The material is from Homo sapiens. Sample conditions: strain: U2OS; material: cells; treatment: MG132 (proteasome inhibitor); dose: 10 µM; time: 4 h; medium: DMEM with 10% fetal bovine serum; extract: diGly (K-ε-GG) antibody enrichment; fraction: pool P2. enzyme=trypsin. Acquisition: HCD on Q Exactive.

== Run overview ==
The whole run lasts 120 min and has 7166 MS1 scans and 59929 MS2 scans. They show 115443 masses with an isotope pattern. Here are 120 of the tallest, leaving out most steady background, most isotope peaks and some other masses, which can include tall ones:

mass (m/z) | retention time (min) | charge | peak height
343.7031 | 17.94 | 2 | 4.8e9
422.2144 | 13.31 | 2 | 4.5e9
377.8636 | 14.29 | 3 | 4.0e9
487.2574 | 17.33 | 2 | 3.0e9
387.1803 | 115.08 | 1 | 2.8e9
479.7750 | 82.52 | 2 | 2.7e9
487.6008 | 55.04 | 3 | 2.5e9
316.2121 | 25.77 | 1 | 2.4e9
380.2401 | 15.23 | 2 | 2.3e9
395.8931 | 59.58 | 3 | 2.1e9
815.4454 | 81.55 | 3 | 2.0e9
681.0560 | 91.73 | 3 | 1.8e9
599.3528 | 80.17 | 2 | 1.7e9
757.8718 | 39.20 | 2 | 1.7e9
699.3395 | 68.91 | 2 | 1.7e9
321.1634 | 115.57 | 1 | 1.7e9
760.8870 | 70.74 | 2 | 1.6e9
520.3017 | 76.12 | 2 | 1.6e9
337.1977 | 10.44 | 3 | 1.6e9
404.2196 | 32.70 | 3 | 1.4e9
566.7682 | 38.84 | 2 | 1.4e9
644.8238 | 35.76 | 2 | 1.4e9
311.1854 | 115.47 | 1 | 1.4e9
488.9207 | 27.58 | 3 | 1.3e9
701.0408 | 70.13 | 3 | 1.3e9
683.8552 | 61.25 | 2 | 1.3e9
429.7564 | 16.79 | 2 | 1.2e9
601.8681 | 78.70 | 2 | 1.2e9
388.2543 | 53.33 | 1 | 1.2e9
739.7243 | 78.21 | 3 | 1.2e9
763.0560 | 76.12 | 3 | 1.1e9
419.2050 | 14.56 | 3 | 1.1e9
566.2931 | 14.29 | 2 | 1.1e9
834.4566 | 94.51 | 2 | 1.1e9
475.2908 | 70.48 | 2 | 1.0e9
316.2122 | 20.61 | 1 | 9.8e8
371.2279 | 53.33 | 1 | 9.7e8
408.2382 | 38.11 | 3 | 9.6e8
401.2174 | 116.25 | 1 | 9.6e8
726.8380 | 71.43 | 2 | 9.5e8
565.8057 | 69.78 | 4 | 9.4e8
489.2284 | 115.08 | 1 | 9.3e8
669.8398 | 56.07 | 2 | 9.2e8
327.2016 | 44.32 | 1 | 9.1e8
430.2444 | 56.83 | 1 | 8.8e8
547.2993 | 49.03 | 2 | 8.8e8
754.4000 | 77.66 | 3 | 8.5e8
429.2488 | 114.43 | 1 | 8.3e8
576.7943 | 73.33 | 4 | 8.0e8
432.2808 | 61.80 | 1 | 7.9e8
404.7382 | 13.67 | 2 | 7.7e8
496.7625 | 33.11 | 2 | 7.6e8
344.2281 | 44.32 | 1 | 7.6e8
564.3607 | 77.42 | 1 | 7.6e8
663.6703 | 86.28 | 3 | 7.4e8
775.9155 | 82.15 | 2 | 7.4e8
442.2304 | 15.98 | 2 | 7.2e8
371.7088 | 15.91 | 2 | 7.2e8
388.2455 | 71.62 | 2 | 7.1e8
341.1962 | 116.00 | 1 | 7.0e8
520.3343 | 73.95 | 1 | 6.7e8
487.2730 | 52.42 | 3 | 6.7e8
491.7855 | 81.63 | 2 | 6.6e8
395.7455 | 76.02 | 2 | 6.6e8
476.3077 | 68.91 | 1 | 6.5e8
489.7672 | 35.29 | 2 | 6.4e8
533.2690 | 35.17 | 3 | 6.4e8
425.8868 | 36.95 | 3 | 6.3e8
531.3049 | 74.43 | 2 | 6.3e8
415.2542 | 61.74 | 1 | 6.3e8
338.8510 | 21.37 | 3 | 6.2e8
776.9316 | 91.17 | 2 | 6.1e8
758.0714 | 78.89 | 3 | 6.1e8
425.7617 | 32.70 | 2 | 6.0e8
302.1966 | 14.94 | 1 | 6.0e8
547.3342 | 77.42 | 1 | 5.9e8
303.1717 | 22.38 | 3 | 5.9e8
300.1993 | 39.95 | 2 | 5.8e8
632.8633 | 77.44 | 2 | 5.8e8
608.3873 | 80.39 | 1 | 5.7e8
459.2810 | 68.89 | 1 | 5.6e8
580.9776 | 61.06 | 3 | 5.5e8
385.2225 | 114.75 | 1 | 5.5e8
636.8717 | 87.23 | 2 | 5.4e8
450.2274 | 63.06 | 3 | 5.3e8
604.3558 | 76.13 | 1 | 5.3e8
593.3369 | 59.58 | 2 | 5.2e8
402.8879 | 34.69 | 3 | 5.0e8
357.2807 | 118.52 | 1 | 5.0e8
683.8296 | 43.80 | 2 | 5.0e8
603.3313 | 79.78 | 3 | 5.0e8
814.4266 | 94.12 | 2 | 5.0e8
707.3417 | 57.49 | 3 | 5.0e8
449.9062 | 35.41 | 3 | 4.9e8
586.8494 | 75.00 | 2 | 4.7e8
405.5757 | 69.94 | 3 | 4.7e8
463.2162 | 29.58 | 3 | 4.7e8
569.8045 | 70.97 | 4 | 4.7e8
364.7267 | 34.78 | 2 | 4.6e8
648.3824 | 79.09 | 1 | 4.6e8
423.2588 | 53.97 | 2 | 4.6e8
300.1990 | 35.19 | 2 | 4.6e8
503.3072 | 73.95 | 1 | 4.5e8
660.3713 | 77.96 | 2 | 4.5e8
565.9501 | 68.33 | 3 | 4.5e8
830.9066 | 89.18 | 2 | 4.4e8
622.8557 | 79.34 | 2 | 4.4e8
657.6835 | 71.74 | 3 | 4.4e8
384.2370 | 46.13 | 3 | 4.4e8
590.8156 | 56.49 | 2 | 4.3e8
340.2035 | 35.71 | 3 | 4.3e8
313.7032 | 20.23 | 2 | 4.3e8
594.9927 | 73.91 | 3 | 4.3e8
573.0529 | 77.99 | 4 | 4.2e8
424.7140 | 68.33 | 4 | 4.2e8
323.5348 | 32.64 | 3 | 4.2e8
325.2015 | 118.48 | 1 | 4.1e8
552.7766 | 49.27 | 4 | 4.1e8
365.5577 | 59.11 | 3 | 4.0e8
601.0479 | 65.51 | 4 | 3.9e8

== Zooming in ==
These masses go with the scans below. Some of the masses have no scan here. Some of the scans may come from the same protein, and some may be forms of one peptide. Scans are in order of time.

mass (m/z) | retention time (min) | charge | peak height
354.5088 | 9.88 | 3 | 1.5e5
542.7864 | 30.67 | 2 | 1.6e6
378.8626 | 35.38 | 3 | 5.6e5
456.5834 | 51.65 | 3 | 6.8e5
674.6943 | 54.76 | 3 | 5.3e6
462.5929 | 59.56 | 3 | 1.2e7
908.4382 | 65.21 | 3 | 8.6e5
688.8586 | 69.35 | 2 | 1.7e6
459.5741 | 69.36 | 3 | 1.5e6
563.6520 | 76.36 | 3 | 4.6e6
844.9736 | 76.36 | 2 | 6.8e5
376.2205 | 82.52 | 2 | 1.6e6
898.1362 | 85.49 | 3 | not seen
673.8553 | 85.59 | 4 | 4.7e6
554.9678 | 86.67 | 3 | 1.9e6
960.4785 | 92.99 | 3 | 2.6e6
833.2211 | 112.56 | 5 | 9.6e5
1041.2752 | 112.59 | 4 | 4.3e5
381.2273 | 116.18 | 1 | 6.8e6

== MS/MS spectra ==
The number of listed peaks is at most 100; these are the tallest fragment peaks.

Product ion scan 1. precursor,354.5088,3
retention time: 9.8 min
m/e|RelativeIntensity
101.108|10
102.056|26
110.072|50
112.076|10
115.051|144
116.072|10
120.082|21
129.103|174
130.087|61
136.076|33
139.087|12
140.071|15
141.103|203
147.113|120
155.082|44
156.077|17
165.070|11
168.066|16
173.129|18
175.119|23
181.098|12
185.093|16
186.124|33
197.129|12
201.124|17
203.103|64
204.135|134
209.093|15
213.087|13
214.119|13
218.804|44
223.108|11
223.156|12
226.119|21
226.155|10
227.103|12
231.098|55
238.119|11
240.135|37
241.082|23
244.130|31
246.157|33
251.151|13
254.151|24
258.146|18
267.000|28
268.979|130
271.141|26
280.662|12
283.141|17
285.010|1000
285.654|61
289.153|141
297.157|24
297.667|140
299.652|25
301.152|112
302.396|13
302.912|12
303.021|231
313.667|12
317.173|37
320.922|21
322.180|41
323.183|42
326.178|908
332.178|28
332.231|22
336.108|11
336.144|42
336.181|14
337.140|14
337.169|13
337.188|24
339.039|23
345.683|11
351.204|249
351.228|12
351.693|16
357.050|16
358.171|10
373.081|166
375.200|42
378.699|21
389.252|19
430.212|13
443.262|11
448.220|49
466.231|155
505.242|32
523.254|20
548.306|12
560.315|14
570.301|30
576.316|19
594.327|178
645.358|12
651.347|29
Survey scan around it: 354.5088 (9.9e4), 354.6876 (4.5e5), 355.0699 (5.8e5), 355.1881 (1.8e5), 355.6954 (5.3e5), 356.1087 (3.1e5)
Call: TEEPSEK[GG]K - 0.40
From: Unconventional myosin-Va (MYO5A, Q9Y4I1), if the peptide is right
Assigned peaks: 101.108 imm K | 102.056 imm E | 129.103 y1-H2O | 130.087 y1-NH3 | 147.113 y1 | 203.103 a2 | 213.087 b2-H2O | 231.098 b2 | 351.693 y5++ | 389.252 y2

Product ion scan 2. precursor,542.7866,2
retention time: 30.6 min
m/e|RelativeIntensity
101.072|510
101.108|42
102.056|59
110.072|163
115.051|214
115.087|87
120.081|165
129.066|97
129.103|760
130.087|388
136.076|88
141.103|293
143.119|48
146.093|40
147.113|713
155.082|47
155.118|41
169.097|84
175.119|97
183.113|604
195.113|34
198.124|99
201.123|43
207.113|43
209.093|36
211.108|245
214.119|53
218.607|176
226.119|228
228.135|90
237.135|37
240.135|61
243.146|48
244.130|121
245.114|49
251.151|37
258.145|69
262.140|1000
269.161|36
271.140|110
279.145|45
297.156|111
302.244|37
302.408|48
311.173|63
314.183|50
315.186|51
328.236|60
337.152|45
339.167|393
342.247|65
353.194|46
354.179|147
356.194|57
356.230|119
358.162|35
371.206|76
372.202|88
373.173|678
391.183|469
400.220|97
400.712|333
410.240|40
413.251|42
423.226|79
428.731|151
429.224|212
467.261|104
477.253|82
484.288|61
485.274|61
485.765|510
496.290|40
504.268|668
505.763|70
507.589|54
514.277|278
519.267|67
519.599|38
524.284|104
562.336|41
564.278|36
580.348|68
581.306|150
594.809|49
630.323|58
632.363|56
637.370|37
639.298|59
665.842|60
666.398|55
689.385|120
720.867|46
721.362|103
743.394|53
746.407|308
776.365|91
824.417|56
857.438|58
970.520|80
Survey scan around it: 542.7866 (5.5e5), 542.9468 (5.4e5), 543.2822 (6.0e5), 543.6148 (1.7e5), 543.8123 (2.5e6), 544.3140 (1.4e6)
Call: [Gln->pyro-Glu]-QVQK[GG]IEDK - 0.99
From: Protein NYNRIN (NYNRIN, Q9P2P1)
Assigned peaks: 101.072 imm Q | 101.108 imm K | 102.056 imm E | 129.103 y1-H2O | 130.087 y1-NH3 | 147.113 y1 | 183.113 a2 | 211.108 b2 | 228.135 internal VQ | 244.130 y2-H2O | 245.114 y2-NH3 | 262.140 y2 | 311.173 a3 | 328.236 internal K[GG]I-CO | 339.167 b3 | 356.230 internal K[GG]I | 358.162 internal IED | 371.206 internal QK[GG] | 373.173 y3-H2O | 391.183 y3 | 428.731 y6-H2O++ | 429.224 y6-NH3++ | 467.261 internal K[GG]IE-H2O | 484.288 internal QK[GG]I | 485.274 internal K[GG]IE | 504.268 y4 | 564.278 b4-NH3 | 581.306 b4 | 746.407 y5 | 857.438 y6-NH3

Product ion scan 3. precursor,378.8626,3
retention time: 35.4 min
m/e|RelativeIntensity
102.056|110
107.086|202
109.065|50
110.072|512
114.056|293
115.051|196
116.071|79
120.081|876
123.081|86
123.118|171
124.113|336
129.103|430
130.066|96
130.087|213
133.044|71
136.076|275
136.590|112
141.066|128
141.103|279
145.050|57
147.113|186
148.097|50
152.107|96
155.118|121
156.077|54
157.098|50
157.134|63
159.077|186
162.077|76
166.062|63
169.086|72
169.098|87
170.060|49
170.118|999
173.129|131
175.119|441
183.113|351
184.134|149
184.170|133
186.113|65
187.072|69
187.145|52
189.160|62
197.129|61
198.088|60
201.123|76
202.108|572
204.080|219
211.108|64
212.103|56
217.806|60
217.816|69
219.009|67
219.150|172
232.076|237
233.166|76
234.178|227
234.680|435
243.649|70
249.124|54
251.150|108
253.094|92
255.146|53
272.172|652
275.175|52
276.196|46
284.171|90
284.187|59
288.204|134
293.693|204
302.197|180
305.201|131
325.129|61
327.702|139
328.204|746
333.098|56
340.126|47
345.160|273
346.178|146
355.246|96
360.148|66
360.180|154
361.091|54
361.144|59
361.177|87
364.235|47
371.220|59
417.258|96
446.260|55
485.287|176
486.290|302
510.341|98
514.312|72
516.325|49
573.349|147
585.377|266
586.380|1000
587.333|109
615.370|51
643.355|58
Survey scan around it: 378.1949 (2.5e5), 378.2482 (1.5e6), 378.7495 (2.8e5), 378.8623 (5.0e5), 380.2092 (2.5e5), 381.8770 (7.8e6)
Call: C[Carbamidomethyl]ALFEK[GG]PR - 0.80
From: Unconventional myosin-Va (MYO5A, Q9Y4I1), if the peptide is right
Assigned peaks: 102.056 imm E | 120.081 imm F | 133.044 a1 | 136.590 y2++ | 175.119 y1 | 204.080 a2 | 232.076 b2 | 255.146 y2-NH3 | 272.172 y2 | 345.160 b3 | 514.312 y3 | 643.355 y4

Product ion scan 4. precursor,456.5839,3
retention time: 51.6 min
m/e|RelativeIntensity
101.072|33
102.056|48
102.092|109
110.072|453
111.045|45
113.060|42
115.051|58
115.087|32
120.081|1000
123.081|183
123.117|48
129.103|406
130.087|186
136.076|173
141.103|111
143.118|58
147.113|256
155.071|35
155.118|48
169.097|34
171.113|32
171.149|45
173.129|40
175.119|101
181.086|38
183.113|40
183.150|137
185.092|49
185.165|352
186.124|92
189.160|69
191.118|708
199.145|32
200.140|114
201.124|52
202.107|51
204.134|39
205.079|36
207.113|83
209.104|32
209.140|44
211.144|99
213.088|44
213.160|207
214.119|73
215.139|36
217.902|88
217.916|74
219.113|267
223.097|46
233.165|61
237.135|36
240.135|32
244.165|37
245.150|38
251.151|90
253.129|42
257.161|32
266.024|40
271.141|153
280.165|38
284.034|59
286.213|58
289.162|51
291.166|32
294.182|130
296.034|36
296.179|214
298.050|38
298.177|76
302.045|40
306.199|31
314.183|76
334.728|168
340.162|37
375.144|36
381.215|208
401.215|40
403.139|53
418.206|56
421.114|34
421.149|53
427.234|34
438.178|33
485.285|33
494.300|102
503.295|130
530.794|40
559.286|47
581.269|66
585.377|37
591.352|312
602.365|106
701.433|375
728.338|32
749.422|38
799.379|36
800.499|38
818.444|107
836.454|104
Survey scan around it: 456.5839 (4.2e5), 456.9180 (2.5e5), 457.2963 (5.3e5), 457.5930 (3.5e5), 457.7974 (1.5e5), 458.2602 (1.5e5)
Call: AFAK[GG]SGTPLSFK - 0.99
From: Protein NYNRIN (NYNRIN, Q9P2P1)
Assigned peaks: 120.081 imm F | 129.103 y1-H2O | 130.087 y1-NH3 | 147.113 y1 | 191.118 a2 | 219.113 b2 | 280.165 internal PLS-H2O | 294.182 y2 | 296.179 y5++ | 298.177 internal PLS | 381.215 y3 | 401.215 internal AK[GG]S | 494.300 y4 | 530.794 y9-H2O++ | 591.352 y5 | 749.422 y7 | 818.444 y8-H2O | 836.454 y8

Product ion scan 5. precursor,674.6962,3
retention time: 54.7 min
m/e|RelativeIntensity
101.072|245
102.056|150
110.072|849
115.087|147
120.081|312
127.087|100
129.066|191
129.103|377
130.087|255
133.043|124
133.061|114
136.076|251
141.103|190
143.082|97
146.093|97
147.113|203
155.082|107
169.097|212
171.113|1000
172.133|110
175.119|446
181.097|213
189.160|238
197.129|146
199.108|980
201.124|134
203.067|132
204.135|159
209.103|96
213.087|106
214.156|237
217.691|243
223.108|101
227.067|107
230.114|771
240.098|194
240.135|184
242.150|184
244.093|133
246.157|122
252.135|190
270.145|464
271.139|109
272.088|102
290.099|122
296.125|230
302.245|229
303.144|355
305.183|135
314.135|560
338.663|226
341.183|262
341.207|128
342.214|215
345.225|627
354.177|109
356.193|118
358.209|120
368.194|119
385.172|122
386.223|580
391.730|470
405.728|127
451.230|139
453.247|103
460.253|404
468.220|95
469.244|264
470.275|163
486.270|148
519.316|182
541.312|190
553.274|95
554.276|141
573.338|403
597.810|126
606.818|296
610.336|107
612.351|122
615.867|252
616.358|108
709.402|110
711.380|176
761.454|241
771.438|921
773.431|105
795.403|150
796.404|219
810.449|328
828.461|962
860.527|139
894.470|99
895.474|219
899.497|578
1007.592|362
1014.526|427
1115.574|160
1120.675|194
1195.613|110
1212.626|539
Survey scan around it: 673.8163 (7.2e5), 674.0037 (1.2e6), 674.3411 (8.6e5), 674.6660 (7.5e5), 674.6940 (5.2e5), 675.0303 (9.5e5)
Call: TPAAQK[GG]VPTDAGPTLDVAR - 0.99
From: Protein NYNRIN (NYNRIN, Q9P2P1)
Assigned peaks: 101.072 imm Q | 115.087 internal AA-CO | 127.087 internal GP-CO | 129.066 internal AG | 141.103 internal PA-CO | 143.082 internal AA | 155.082 internal GP | 169.097 internal PA | 171.113 a2 | 175.119 y1 | 181.097 b2-H2O | 197.129 internal VP | 199.108 b2 | 240.135 internal PAA | 242.150 a3 | 244.093 internal DAG | 246.157 y2 | 252.135 b3-H2O | 270.145 b3 | 271.139 internal AAQ | 296.125 internal PTD-H2O | 314.135 internal PTD | 341.183 b4 | 342.214 internal K[GG]V | 345.225 y3 | 356.193 b6++ | 368.194 internal PAAQ | 385.172 internal PTDA | 386.223 y7++ | 405.728 b7++ | 451.230 b5-H2O | 460.253 y4 | 469.244 b5 | 470.275 internal QK[GG]V | 541.312 internal AQK[GG]V | 573.338 y5 | 597.810 b11++ | 606.818 y12++ | 610.336 internal PAAQK[GG] | 709.402 internal PAAQK[GG]V | 711.380 b6 | 771.438 y7 | 810.449 b7 | 828.461 y8 | 899.497 y9 | 1014.526 y10 | 1115.574 y11 | 1212.626 y12
Probably mixed in: SDSYVELSQYR, 2+, precursor 673.82. Ions: 203.067 b2 | 290.099 b3 | 553.274 y4 | 795.403 y6 | 894.470 y7

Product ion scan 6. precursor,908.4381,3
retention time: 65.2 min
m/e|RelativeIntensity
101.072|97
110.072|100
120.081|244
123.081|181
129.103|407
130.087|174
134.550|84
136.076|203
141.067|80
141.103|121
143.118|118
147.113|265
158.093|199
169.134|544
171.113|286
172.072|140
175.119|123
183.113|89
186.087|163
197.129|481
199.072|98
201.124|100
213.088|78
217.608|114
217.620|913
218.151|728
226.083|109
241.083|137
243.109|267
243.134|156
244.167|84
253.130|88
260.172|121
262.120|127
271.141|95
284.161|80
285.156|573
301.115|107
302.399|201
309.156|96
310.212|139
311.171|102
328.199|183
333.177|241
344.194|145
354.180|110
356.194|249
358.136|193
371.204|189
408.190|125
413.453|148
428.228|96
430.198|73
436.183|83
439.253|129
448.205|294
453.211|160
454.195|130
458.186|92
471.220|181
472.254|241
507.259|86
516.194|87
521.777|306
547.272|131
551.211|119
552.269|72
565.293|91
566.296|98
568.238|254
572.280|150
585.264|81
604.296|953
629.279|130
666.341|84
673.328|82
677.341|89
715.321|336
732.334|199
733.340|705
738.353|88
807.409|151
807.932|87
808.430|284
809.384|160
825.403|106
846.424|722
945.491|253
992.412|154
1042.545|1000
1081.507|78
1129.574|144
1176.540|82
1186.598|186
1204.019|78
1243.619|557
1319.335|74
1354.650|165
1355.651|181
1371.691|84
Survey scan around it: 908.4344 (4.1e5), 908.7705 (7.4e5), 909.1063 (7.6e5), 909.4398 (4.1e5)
Call: LGNADNFNYTK[GG]QGGSPVIEGVDDAK - 0.99
From: Unconventional myosin-Va (MYO5A, Q9Y4I1)
Assigned peaks: 101.072 imm Q | 120.081 imm F | 129.103 y1-H2O | 130.087 y1-NH3 | 136.076 imm Y | 143.118 a2 | 147.113 y1 | 158.093 internal NA-CO | 169.134 internal PV-CO | 171.113 b2 | 172.072 internal GN | 186.087 internal NA | 197.129 internal PV | 201.124 y2-NH3 | 218.151 y2 | 243.109 internal GNA | 243.134 internal IE | 262.120 internal NF | 284.161 internal SPV | 285.156 b3 | 301.115 internal NAD | 310.212 internal PVI | 328.199 a4 | 333.177 y3 | 344.194 internal TK[GG] | 356.194 b4 | 358.136 internal GNAD | 371.204 internal K[GG]Q | 428.228 internal K[GG]QG | 430.198 y4-H2O | 439.253 internal PVIE | 448.205 y4 | 453.211 b5-H2O | 454.195 b5-NH3 | 471.220 b5 | 472.254 internal TK[GG]Q | 507.259 internal YTK[GG] | 521.777 y10++ | 547.272 y5 | 565.293 y11++ | 568.238 b6-NH3 | 585.264 b6 | 604.296 y6 | 677.341 y14-H2O++ | 715.321 y7-H2O | 732.334 b7 | 733.340 y7 | 807.409 y15++ | 846.424 y8 | 945.491 y9 | 992.412 b9-NH3 | 1042.545 y10 | 1129.574 y11 | 1186.598 y12 | 1243.619 y13 | 1354.650 y14-NH3 | 1355.651 y14-NH3 isotope | 1371.691 y14

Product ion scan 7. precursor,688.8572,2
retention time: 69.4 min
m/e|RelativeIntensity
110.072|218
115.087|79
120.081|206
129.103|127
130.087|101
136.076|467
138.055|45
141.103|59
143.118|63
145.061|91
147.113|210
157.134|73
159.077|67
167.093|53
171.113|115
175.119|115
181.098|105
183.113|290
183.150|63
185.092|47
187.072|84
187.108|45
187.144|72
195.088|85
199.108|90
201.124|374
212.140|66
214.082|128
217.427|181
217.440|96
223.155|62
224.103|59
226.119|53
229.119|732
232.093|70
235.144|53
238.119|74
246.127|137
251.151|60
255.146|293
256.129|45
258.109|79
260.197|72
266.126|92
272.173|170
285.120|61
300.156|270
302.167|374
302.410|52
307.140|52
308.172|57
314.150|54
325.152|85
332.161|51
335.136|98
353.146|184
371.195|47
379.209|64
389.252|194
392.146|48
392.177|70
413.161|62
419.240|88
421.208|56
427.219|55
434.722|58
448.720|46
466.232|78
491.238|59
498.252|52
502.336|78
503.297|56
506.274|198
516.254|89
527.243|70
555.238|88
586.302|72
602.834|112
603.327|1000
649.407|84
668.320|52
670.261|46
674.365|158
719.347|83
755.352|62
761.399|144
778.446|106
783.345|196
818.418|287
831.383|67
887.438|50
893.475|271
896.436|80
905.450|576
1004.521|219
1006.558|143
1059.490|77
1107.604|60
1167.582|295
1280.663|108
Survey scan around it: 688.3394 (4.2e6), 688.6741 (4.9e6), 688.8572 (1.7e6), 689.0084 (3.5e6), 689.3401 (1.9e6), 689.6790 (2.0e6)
Call: DGPTLDEFLK[GG]K - 0.90
From: Protein NYNRIN (NYNRIN, Q9P2P1)
Assigned peaks: 120.081 imm F | 129.103 y1-H2O | 130.087 y1-NH3 | 145.061 a2 | 147.113 y1 | 353.146 b4-H2O | 389.252 y2 | 466.232 b5-H2O | 502.336 y3 | 602.834 y9++ | 649.407 y4 | 778.446 y5 | 893.475 y6 | 1006.558 y7 | 1107.604 y8

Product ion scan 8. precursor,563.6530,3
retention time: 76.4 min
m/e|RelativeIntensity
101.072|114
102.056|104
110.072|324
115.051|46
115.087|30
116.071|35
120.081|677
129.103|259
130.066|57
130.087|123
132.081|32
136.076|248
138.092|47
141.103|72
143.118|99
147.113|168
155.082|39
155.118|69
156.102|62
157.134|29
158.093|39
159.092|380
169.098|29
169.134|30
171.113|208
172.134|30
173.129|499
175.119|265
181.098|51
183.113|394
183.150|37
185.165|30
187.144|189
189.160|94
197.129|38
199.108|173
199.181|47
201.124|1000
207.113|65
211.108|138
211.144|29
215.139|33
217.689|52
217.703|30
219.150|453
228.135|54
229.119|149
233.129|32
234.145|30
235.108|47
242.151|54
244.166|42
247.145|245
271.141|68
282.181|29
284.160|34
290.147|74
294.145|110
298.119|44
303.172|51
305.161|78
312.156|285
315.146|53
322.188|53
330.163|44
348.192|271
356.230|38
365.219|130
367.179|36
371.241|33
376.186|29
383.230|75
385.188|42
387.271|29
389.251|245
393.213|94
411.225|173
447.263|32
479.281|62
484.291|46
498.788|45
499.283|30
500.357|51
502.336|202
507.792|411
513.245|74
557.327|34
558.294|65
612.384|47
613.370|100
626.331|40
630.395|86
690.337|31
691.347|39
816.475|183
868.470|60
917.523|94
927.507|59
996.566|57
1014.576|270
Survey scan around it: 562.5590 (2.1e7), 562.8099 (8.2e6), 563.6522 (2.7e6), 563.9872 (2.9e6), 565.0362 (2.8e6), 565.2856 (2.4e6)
Call: EVTVFVPTWQLK[GG]K - 0.99
From: Protein NYNRIN (NYNRIN, Q9P2P1)
Assigned peaks: 101.072 imm Q | 102.056 a1 | 120.081 imm F | 129.103 y1-H2O | 130.087 y1-NH3 | 147.113 y1 | 159.092 imm W | 169.134 internal VP-CO | 171.113 internal PT-CO | 181.098 internal PT-H2O | 197.129 internal VP | 199.108 internal PT | 201.124 a2 | 211.108 b2-H2O | 219.150 internal VF-CO | 229.119 b2 | 242.151 internal QL | 247.145 internal VF | 312.156 b3-H2O | 315.146 internal WQ | 330.163 b3 | 348.192 internal TVF | 356.230 internal LK[GG] | 367.179 internal PTW-H2O | 371.241 y2-H2O | 385.188 internal PTW | 389.251 y2 | 411.225 b4-H2O | 447.263 internal VTVF | 484.291 internal QLK[GG] | 498.788 y7-H2O++ | 499.283 y7-NH3++ | 502.336 y3 | 507.792 y7++ | 513.245 internal PTWQ | 557.327 y8++ | 558.294 b5-H2O | 612.384 y4-H2O | 613.370 y4-NH3 | 626.331 internal PTWQL | 630.395 y4 | 816.475 y5 | 868.470 internal PTWQLK[GG] | 917.523 y6 | 996.566 y7-H2O | 1014.576 y7

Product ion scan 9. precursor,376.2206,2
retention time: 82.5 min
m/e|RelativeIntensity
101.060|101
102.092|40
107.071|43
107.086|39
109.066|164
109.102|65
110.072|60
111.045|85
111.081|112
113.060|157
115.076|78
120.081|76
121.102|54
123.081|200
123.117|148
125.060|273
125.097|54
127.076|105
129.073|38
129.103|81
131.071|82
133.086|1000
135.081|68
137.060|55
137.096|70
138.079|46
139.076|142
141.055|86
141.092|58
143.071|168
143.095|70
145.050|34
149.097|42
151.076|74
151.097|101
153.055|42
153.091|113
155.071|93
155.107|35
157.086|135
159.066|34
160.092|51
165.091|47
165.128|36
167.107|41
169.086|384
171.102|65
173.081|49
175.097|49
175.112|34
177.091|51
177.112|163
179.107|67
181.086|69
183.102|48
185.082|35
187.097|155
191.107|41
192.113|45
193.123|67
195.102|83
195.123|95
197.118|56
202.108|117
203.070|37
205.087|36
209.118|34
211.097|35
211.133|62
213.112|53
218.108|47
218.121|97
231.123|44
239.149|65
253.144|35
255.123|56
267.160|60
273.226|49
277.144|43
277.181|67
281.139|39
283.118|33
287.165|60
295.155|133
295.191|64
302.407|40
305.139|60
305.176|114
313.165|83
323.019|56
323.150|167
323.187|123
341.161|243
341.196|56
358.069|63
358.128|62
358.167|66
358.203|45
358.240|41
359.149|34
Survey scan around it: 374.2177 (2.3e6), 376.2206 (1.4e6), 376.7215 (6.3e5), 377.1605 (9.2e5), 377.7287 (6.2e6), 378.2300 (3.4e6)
Call: no peptide assigned

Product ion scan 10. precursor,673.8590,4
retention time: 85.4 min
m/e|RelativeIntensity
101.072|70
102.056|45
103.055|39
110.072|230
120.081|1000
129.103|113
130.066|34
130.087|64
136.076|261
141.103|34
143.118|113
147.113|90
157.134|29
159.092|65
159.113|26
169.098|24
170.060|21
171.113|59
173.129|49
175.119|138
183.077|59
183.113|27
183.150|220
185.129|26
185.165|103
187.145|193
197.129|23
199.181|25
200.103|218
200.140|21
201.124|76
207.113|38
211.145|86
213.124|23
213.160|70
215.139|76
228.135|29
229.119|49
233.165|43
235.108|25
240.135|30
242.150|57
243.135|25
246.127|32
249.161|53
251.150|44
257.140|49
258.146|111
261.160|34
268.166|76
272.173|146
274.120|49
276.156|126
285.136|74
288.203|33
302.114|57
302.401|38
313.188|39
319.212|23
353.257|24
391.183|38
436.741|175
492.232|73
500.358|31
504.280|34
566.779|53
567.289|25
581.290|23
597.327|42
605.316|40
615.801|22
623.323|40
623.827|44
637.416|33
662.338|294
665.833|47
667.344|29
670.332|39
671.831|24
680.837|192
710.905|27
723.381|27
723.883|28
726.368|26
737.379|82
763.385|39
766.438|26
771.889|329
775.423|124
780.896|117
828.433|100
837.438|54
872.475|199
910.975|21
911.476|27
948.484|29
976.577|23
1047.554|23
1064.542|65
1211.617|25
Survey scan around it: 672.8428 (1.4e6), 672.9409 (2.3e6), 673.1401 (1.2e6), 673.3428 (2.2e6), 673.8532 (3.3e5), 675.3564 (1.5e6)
Call: AQIQQSTHTHLDISLFPLGLTDEK - 0.90
From: Coiled-coil domain-containing protein 91 (CCDC91, Q7Z6B0)
Assigned peaks: 101.072 imm Q | 102.056 imm E | 110.072 imm H | 120.081 imm F | 129.103 y1-H2O | 130.087 y1-NH3 | 143.118 internal LG-CO | 147.113 y1 | 171.113 internal LG | 173.129 internal IS-CO | 183.077 b2-NH3 | 183.113 internal IS-H2O | 183.150 internal PL-CO | 187.145 internal LT-CO | 197.129 internal LT-H2O | 200.103 b2 | 201.124 internal IS | 211.145 internal PL | 215.139 internal LT | 229.119 internal LD | 233.165 internal LF-CO | 242.150 internal QI | 251.150 internal HL | 258.146 y2-H2O | 261.160 internal LF | 268.166 internal PLG | 276.156 y2 | 313.188 b3 | 391.183 y3 | 436.741 y8++ | 492.232 y4 | 566.779 b10++ | 597.327 internal PLGLTD | 605.316 y5 | 623.323 b11++ | 623.827 b11++ isotope | 662.338 y6 | 671.831 b12-H2O++ | 680.837 b12++ | 737.379 b13++ | 771.889 b14-H2O++ | 775.423 y7 | 780.896 b14++ | 828.433 b15-H2O++ | 837.438 b15++ | 872.475 y8 | 910.975 b16++ | 911.476 b16++ isotope

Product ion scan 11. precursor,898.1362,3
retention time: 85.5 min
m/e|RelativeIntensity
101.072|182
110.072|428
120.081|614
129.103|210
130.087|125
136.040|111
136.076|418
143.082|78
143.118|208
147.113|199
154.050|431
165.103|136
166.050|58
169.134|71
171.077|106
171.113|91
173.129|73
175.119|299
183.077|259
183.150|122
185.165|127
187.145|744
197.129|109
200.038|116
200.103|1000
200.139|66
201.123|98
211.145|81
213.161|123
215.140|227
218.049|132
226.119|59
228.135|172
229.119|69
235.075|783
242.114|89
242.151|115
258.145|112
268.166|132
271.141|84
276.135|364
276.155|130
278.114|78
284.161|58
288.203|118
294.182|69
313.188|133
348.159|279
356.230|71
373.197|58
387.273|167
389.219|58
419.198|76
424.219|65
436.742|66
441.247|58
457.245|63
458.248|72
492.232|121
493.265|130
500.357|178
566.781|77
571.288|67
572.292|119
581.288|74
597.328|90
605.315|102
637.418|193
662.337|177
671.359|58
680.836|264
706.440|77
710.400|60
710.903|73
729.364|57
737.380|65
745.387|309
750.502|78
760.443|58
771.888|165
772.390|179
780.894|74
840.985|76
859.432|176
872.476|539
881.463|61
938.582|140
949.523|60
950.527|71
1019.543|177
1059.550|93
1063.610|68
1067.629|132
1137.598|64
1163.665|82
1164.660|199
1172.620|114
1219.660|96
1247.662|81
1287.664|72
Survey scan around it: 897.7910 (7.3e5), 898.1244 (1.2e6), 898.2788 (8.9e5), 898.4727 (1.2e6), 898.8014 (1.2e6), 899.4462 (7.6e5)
The same neutral mass as scan 10, at another charge and at about the same time. Shared peaks include that scan's b14++, y1, y2, y4, y5, y6, y8 and y8++.
Call: AQIQQSTHTHLDISLFPLGLTDEK - 0.99
From: Coiled-coil domain-containing protein 91 (CCDC91, Q7Z6B0)
Assigned peaks: 101.072 imm Q | 110.072 imm H | 120.081 imm F | 129.103 y1-H2O | 130.087 y1-NH3 | 147.113 y1 | 183.077 b2-NH3 | 200.103 b2 | 258.145 y2-H2O | 268.166 internal PLG | 276.155 y2 | 313.188 b3 | 424.219 b4-NH3 | 436.742 y8++ | 441.247 b4 | 457.245 internal IQQS | 492.232 y4 | 566.781 b10++ | 597.328 internal PLGLTD | 605.315 y5 | 662.337 y6 | 680.836 b12++ | 737.380 b13++ | 771.888 b14-H2O++ | 772.390 b14-H2O++ isotope | 780.894 b14++ | 872.476 y8 | 1019.543 y9 | 1219.660 y11

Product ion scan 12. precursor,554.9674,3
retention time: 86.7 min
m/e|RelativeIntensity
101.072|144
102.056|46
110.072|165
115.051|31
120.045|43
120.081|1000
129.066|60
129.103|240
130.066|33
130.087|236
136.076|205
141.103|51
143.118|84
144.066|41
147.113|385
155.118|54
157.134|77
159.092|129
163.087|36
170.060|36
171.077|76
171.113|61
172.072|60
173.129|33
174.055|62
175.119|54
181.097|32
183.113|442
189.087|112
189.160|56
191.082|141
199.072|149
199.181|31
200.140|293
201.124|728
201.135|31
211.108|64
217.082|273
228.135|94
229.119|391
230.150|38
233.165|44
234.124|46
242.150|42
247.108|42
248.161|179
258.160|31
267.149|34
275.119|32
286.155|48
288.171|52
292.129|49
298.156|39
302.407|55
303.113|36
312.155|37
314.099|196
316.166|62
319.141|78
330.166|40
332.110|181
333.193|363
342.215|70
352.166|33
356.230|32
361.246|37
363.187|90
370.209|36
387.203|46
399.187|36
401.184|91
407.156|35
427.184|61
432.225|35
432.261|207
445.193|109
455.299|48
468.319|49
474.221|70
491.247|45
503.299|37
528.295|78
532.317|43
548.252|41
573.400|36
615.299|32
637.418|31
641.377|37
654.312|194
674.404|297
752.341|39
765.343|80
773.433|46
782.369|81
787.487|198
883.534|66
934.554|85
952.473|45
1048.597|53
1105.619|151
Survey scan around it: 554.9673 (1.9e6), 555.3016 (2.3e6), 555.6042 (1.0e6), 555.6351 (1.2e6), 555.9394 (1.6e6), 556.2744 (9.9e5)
Call: LDTDIGNFLK[GG]VWK - 0.99
From: Protein NYNRIN (NYNRIN, Q9P2P1)
Assigned peaks: 120.081 imm F | 129.103 y1-H2O | 130.087 y1-NH3 | 143.118 internal IG-CO | 147.113 y1 | 159.092 imm W | 171.113 internal IG | 172.072 internal GN | 189.087 internal DT-CO | 199.072 internal DT-H2O | 201.124 a2 | 211.108 b2-H2O | 217.082 internal DT | 229.119 b2 | 258.160 internal VW-CO | 286.155 internal VW | 312.155 b3-H2O | 314.099 internal DTD-H2O | 316.166 y2-NH3 | 319.141 internal GNF | 330.166 b3 | 332.110 internal DTD | 333.193 y2 | 342.215 internal K[GG]V | 356.230 internal LK[GG] | 427.184 b4-H2O | 432.225 internal IGNF | 432.261 y3 | 445.193 b4 | 455.299 internal LK[GG]V | 503.299 internal FLK[GG] | 528.295 internal K[GG]VW | 615.299 b6 | 641.377 internal LK[GG]VW | 674.404 y4 | 787.487 y5 | 934.554 y6 | 1048.597 y7 | 1105.619 y8

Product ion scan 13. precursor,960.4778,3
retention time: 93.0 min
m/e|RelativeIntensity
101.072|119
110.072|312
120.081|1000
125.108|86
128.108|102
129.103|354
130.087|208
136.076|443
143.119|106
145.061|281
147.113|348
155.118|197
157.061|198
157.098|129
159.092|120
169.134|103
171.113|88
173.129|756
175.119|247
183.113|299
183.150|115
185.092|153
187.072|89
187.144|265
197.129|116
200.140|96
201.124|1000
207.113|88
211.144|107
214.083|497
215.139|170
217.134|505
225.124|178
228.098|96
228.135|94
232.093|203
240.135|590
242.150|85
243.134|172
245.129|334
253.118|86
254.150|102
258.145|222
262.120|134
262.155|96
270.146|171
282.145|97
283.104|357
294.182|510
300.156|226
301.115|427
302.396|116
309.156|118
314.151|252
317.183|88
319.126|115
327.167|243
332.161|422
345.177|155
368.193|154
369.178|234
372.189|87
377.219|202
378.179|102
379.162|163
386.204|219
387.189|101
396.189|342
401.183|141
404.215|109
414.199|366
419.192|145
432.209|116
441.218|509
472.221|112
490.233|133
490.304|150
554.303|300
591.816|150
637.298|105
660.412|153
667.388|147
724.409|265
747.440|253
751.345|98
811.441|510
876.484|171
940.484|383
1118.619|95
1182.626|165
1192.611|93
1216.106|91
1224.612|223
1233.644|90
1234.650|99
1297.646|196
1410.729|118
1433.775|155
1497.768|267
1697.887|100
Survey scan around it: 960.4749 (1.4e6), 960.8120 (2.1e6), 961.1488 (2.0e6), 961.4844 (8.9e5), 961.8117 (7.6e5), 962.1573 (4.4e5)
Call: LSGSSPFSSAFNSLSLDK[GG]ESGLLM[Oxidation]FK - 0.99
From: Protein NYNRIN (NYNRIN, Q9P2P1)
Assigned peaks: 120.081 imm F | 129.103 y1-H2O | 130.087 y1-NH3 | 143.119 internal GL-CO | 145.061 internal SG | 147.113 y1 | 157.098 internal SP-CO | 171.113 internal GL | 173.129 a2 | 183.113 b2-H2O | 185.092 internal SP | 201.124 b2 | 214.083 internal SGS-H2O | 217.134 internal PF-CO | 232.093 internal SGS | 240.135 b3-H2O | 245.129 internal PF | 258.145 b3 | 262.120 internal FN | 294.182 y2 | 314.151 internal SPF-H2O | 317.183 a4 | 319.126 internal SGSS | 327.167 b4-H2O | 332.161 internal SPF | 345.177 b4 | 372.189 internal K[GG]E | 377.219 y3-CH4SO | 387.189 internal ESGL | 404.215 a5 | 414.199 b5-H2O | 419.192 internal SSPF | 432.209 b5 | 441.218 y3 | 490.233 internal PFSSA | 490.304 y4-CH4SO | 554.303 y4 | 591.816 y9++ | 637.298 internal PFSSAF | 660.412 y6-CH4SO | 667.388 y5 | 724.409 y6 | 747.440 y7-CH4SO | 811.441 y7 | 876.484 y8-CH4SO | 940.484 y8 | 1118.619 y9-CH4SO | 1182.626 y9 | 1192.611 y21-CH4SO++ | 1216.106 y21-NH3++ | 1224.612 y21++ | 1233.644 y10-CH4SO | 1234.650 y10-CH4SO isotope | 1297.646 y10 | 1410.729 y11 | 1433.775 y12-CH4SO | 1497.768 y12 | 1697.887 y14

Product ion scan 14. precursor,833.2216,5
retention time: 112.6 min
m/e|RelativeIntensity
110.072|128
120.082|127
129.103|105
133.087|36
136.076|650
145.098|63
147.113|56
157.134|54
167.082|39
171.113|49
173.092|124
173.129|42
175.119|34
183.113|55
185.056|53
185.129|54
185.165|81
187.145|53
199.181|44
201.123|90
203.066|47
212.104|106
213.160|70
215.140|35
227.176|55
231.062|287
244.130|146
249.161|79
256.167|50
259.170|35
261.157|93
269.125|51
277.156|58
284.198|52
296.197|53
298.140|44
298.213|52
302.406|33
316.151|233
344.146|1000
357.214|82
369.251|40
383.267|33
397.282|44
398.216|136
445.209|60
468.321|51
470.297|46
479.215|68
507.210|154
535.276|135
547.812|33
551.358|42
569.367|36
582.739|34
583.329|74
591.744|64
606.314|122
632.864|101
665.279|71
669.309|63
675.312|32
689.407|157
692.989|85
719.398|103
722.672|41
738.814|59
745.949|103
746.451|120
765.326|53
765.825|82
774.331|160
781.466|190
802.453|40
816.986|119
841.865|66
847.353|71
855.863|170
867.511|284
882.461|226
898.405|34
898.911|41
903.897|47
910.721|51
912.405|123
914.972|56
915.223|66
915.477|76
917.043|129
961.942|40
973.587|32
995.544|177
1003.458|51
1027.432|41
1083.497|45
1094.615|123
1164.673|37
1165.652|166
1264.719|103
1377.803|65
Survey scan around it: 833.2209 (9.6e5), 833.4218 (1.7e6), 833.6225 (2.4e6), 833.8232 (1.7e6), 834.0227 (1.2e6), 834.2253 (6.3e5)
Call: DDLYPNGSGNGSAESSHFFAYLVTAAILVAVLYIAHHNK - 0.99
From: Trans-Golgi network integral membrane protein 2 (TGOLN2, O43493)
Assigned peaks: 110.072 imm H | 120.082 imm F | 129.103 y1-H2O | 136.076 imm Y | 145.098 internal TA-CO | 147.113 y1 | 157.134 internal AI-CO | 171.113 internal VA | 173.092 internal TA | 173.129 internal VT-CO | 183.113 internal VT-H2O | 185.129 internal AI | 185.165 internal LV-CO | 199.181 internal IL-CO | 201.123 internal VT | 203.066 a2 | 212.104 internal PN | 213.160 internal LV | 227.176 internal IL | 231.062 b2 | 244.130 y2-NH3 | 249.161 internal LY-CO | 256.167 internal AAI | 261.157 y2 | 269.125 internal PNG | 277.156 internal LY | 284.198 internal LVA | 298.213 internal AIL | 316.151 a3 | 344.146 b3 | 357.214 internal TAAI | 369.251 internal AAIL | 383.267 internal LVAV | 397.282 internal AILV | 398.216 y3 | 479.215 a4 | 507.210 b4 | 535.276 y4 | 547.812 y9++ | 583.329 y10++ | 606.314 y5 | 632.864 y11++ | 689.407 y12++ | 719.398 y6 | 745.949 y13++ | 746.451 y13++ isotope | 781.466 y14++ | 816.986 y15++ | 867.511 y16++ | 882.461 y7 | 917.043 y17++ | 973.587 y18++ | 995.544 y8 | 1027.432 b20++ | 1094.615 y9 | 1165.652 y10 | 1264.719 y11 | 1377.803 y12

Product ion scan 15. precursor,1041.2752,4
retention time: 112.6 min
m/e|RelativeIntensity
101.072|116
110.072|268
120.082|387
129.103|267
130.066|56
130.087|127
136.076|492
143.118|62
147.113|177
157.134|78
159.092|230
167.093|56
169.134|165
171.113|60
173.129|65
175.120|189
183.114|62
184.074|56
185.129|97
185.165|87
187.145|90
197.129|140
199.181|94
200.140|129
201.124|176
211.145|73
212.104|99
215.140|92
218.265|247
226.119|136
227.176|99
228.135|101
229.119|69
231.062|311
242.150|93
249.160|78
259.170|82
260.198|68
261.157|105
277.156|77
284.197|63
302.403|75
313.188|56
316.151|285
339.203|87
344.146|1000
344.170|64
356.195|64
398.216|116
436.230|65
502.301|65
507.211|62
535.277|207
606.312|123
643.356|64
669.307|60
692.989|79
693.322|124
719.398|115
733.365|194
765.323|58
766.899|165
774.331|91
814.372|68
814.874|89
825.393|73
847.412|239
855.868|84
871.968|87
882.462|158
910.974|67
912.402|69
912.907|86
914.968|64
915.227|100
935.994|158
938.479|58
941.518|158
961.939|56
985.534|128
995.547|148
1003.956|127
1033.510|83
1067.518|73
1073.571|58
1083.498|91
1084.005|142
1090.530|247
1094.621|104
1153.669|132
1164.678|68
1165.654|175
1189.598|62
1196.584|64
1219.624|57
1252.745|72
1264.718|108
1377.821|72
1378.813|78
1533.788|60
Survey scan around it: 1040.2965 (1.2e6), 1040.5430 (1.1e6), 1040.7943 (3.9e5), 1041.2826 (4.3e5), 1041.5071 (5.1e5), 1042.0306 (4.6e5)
The same neutral mass as scan 14, in a different charge state and at about the same time. Recurring here: that scan's y4, y5, y6, y7, y8, y9, y10 and y11.
Call: DDLYPNGSGNGSAESSHFFAYLVTAAILVAVLYIAHHNK - 0.90
From: Trans-Golgi network integral membrane protein 2 (TGOLN2, O43493)
Assigned peaks: 110.072 imm H | 120.082 imm F | 129.103 y1-H2O | 130.087 y1-NH3 | 136.076 imm Y | 147.113 y1 | 231.062 b2 | 261.157 y2 | 284.197 internal LVA | 316.151 a3 | 344.146 b3 | 398.216 y3 | 507.211 b4 | 535.277 y4 | 606.312 y5 | 719.398 y6 | 882.462 y7 | 995.547 y8 | 1094.621 y9 | 1165.654 y10 | 1264.718 y11

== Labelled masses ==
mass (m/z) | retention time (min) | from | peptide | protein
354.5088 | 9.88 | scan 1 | TEEPSEK[GG]K (only a guess) | MYO5A, if the peptide is right
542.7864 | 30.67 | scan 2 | [Gln->pyro-Glu]-QVQK[GG]IEDK | NYNRIN
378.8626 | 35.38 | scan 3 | C[Carbamidomethyl]ALFEK[GG]PR (uncertain) | MYO5A, if the peptide is right
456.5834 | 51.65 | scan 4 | AFAK[GG]SGTPLSFK | NYNRIN
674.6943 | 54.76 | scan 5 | TPAAQK[GG]VPTDAGPTLDVAR | NYNRIN
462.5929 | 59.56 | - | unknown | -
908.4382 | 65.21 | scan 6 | LGNADNFNYTK[GG]QGGSPVIEGVDDAK | MYO5A
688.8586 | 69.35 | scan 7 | DGPTLDEFLK[GG]K | NYNRIN
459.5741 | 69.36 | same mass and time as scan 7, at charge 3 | DGPTLDEFLK[GG]K | NYNRIN
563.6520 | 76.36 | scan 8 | EVTVFVPTWQLK[GG]K | NYNRIN
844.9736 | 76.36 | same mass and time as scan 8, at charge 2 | EVTVFVPTWQLK[GG]K | NYNRIN
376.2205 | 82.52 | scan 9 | unknown | -
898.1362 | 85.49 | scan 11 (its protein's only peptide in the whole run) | AQIQQSTHTHLDISLFPLGLTDEK | CCDC91 (rests on one peptide)
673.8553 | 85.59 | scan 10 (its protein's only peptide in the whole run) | AQIQQSTHTHLDISLFPLGLTDEK | CCDC91 (rests on one peptide)
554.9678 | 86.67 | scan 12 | LDTDIGNFLK[GG]VWK | NYNRIN
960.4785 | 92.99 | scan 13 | LSGSSPFSSAFNSLSLDK[GG]ESGLLM[Oxidation]FK | NYNRIN
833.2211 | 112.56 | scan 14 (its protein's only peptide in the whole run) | DDLYPNGSGNGSAESSHFFAYLVTAAILVAVLYIAHHNK | TGOLN2 (rests on one peptide)
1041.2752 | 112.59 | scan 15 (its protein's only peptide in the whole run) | DDLYPNGSGNGSAESSHFFAYLVTAAILVAVLYIAHHNK | TGOLN2 (rests on one peptide)
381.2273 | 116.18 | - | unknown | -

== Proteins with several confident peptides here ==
- Scans 2, 4, 5, 7, 8, 12 and 13: 7 peptides of Protein NYNRIN (NYNRIN, Q9P2P1). These scans cover residues 324-331, 680-698, 831-843, 936-946, 950-962, 1501-1526 and 1883-1894 of its 1898 residues.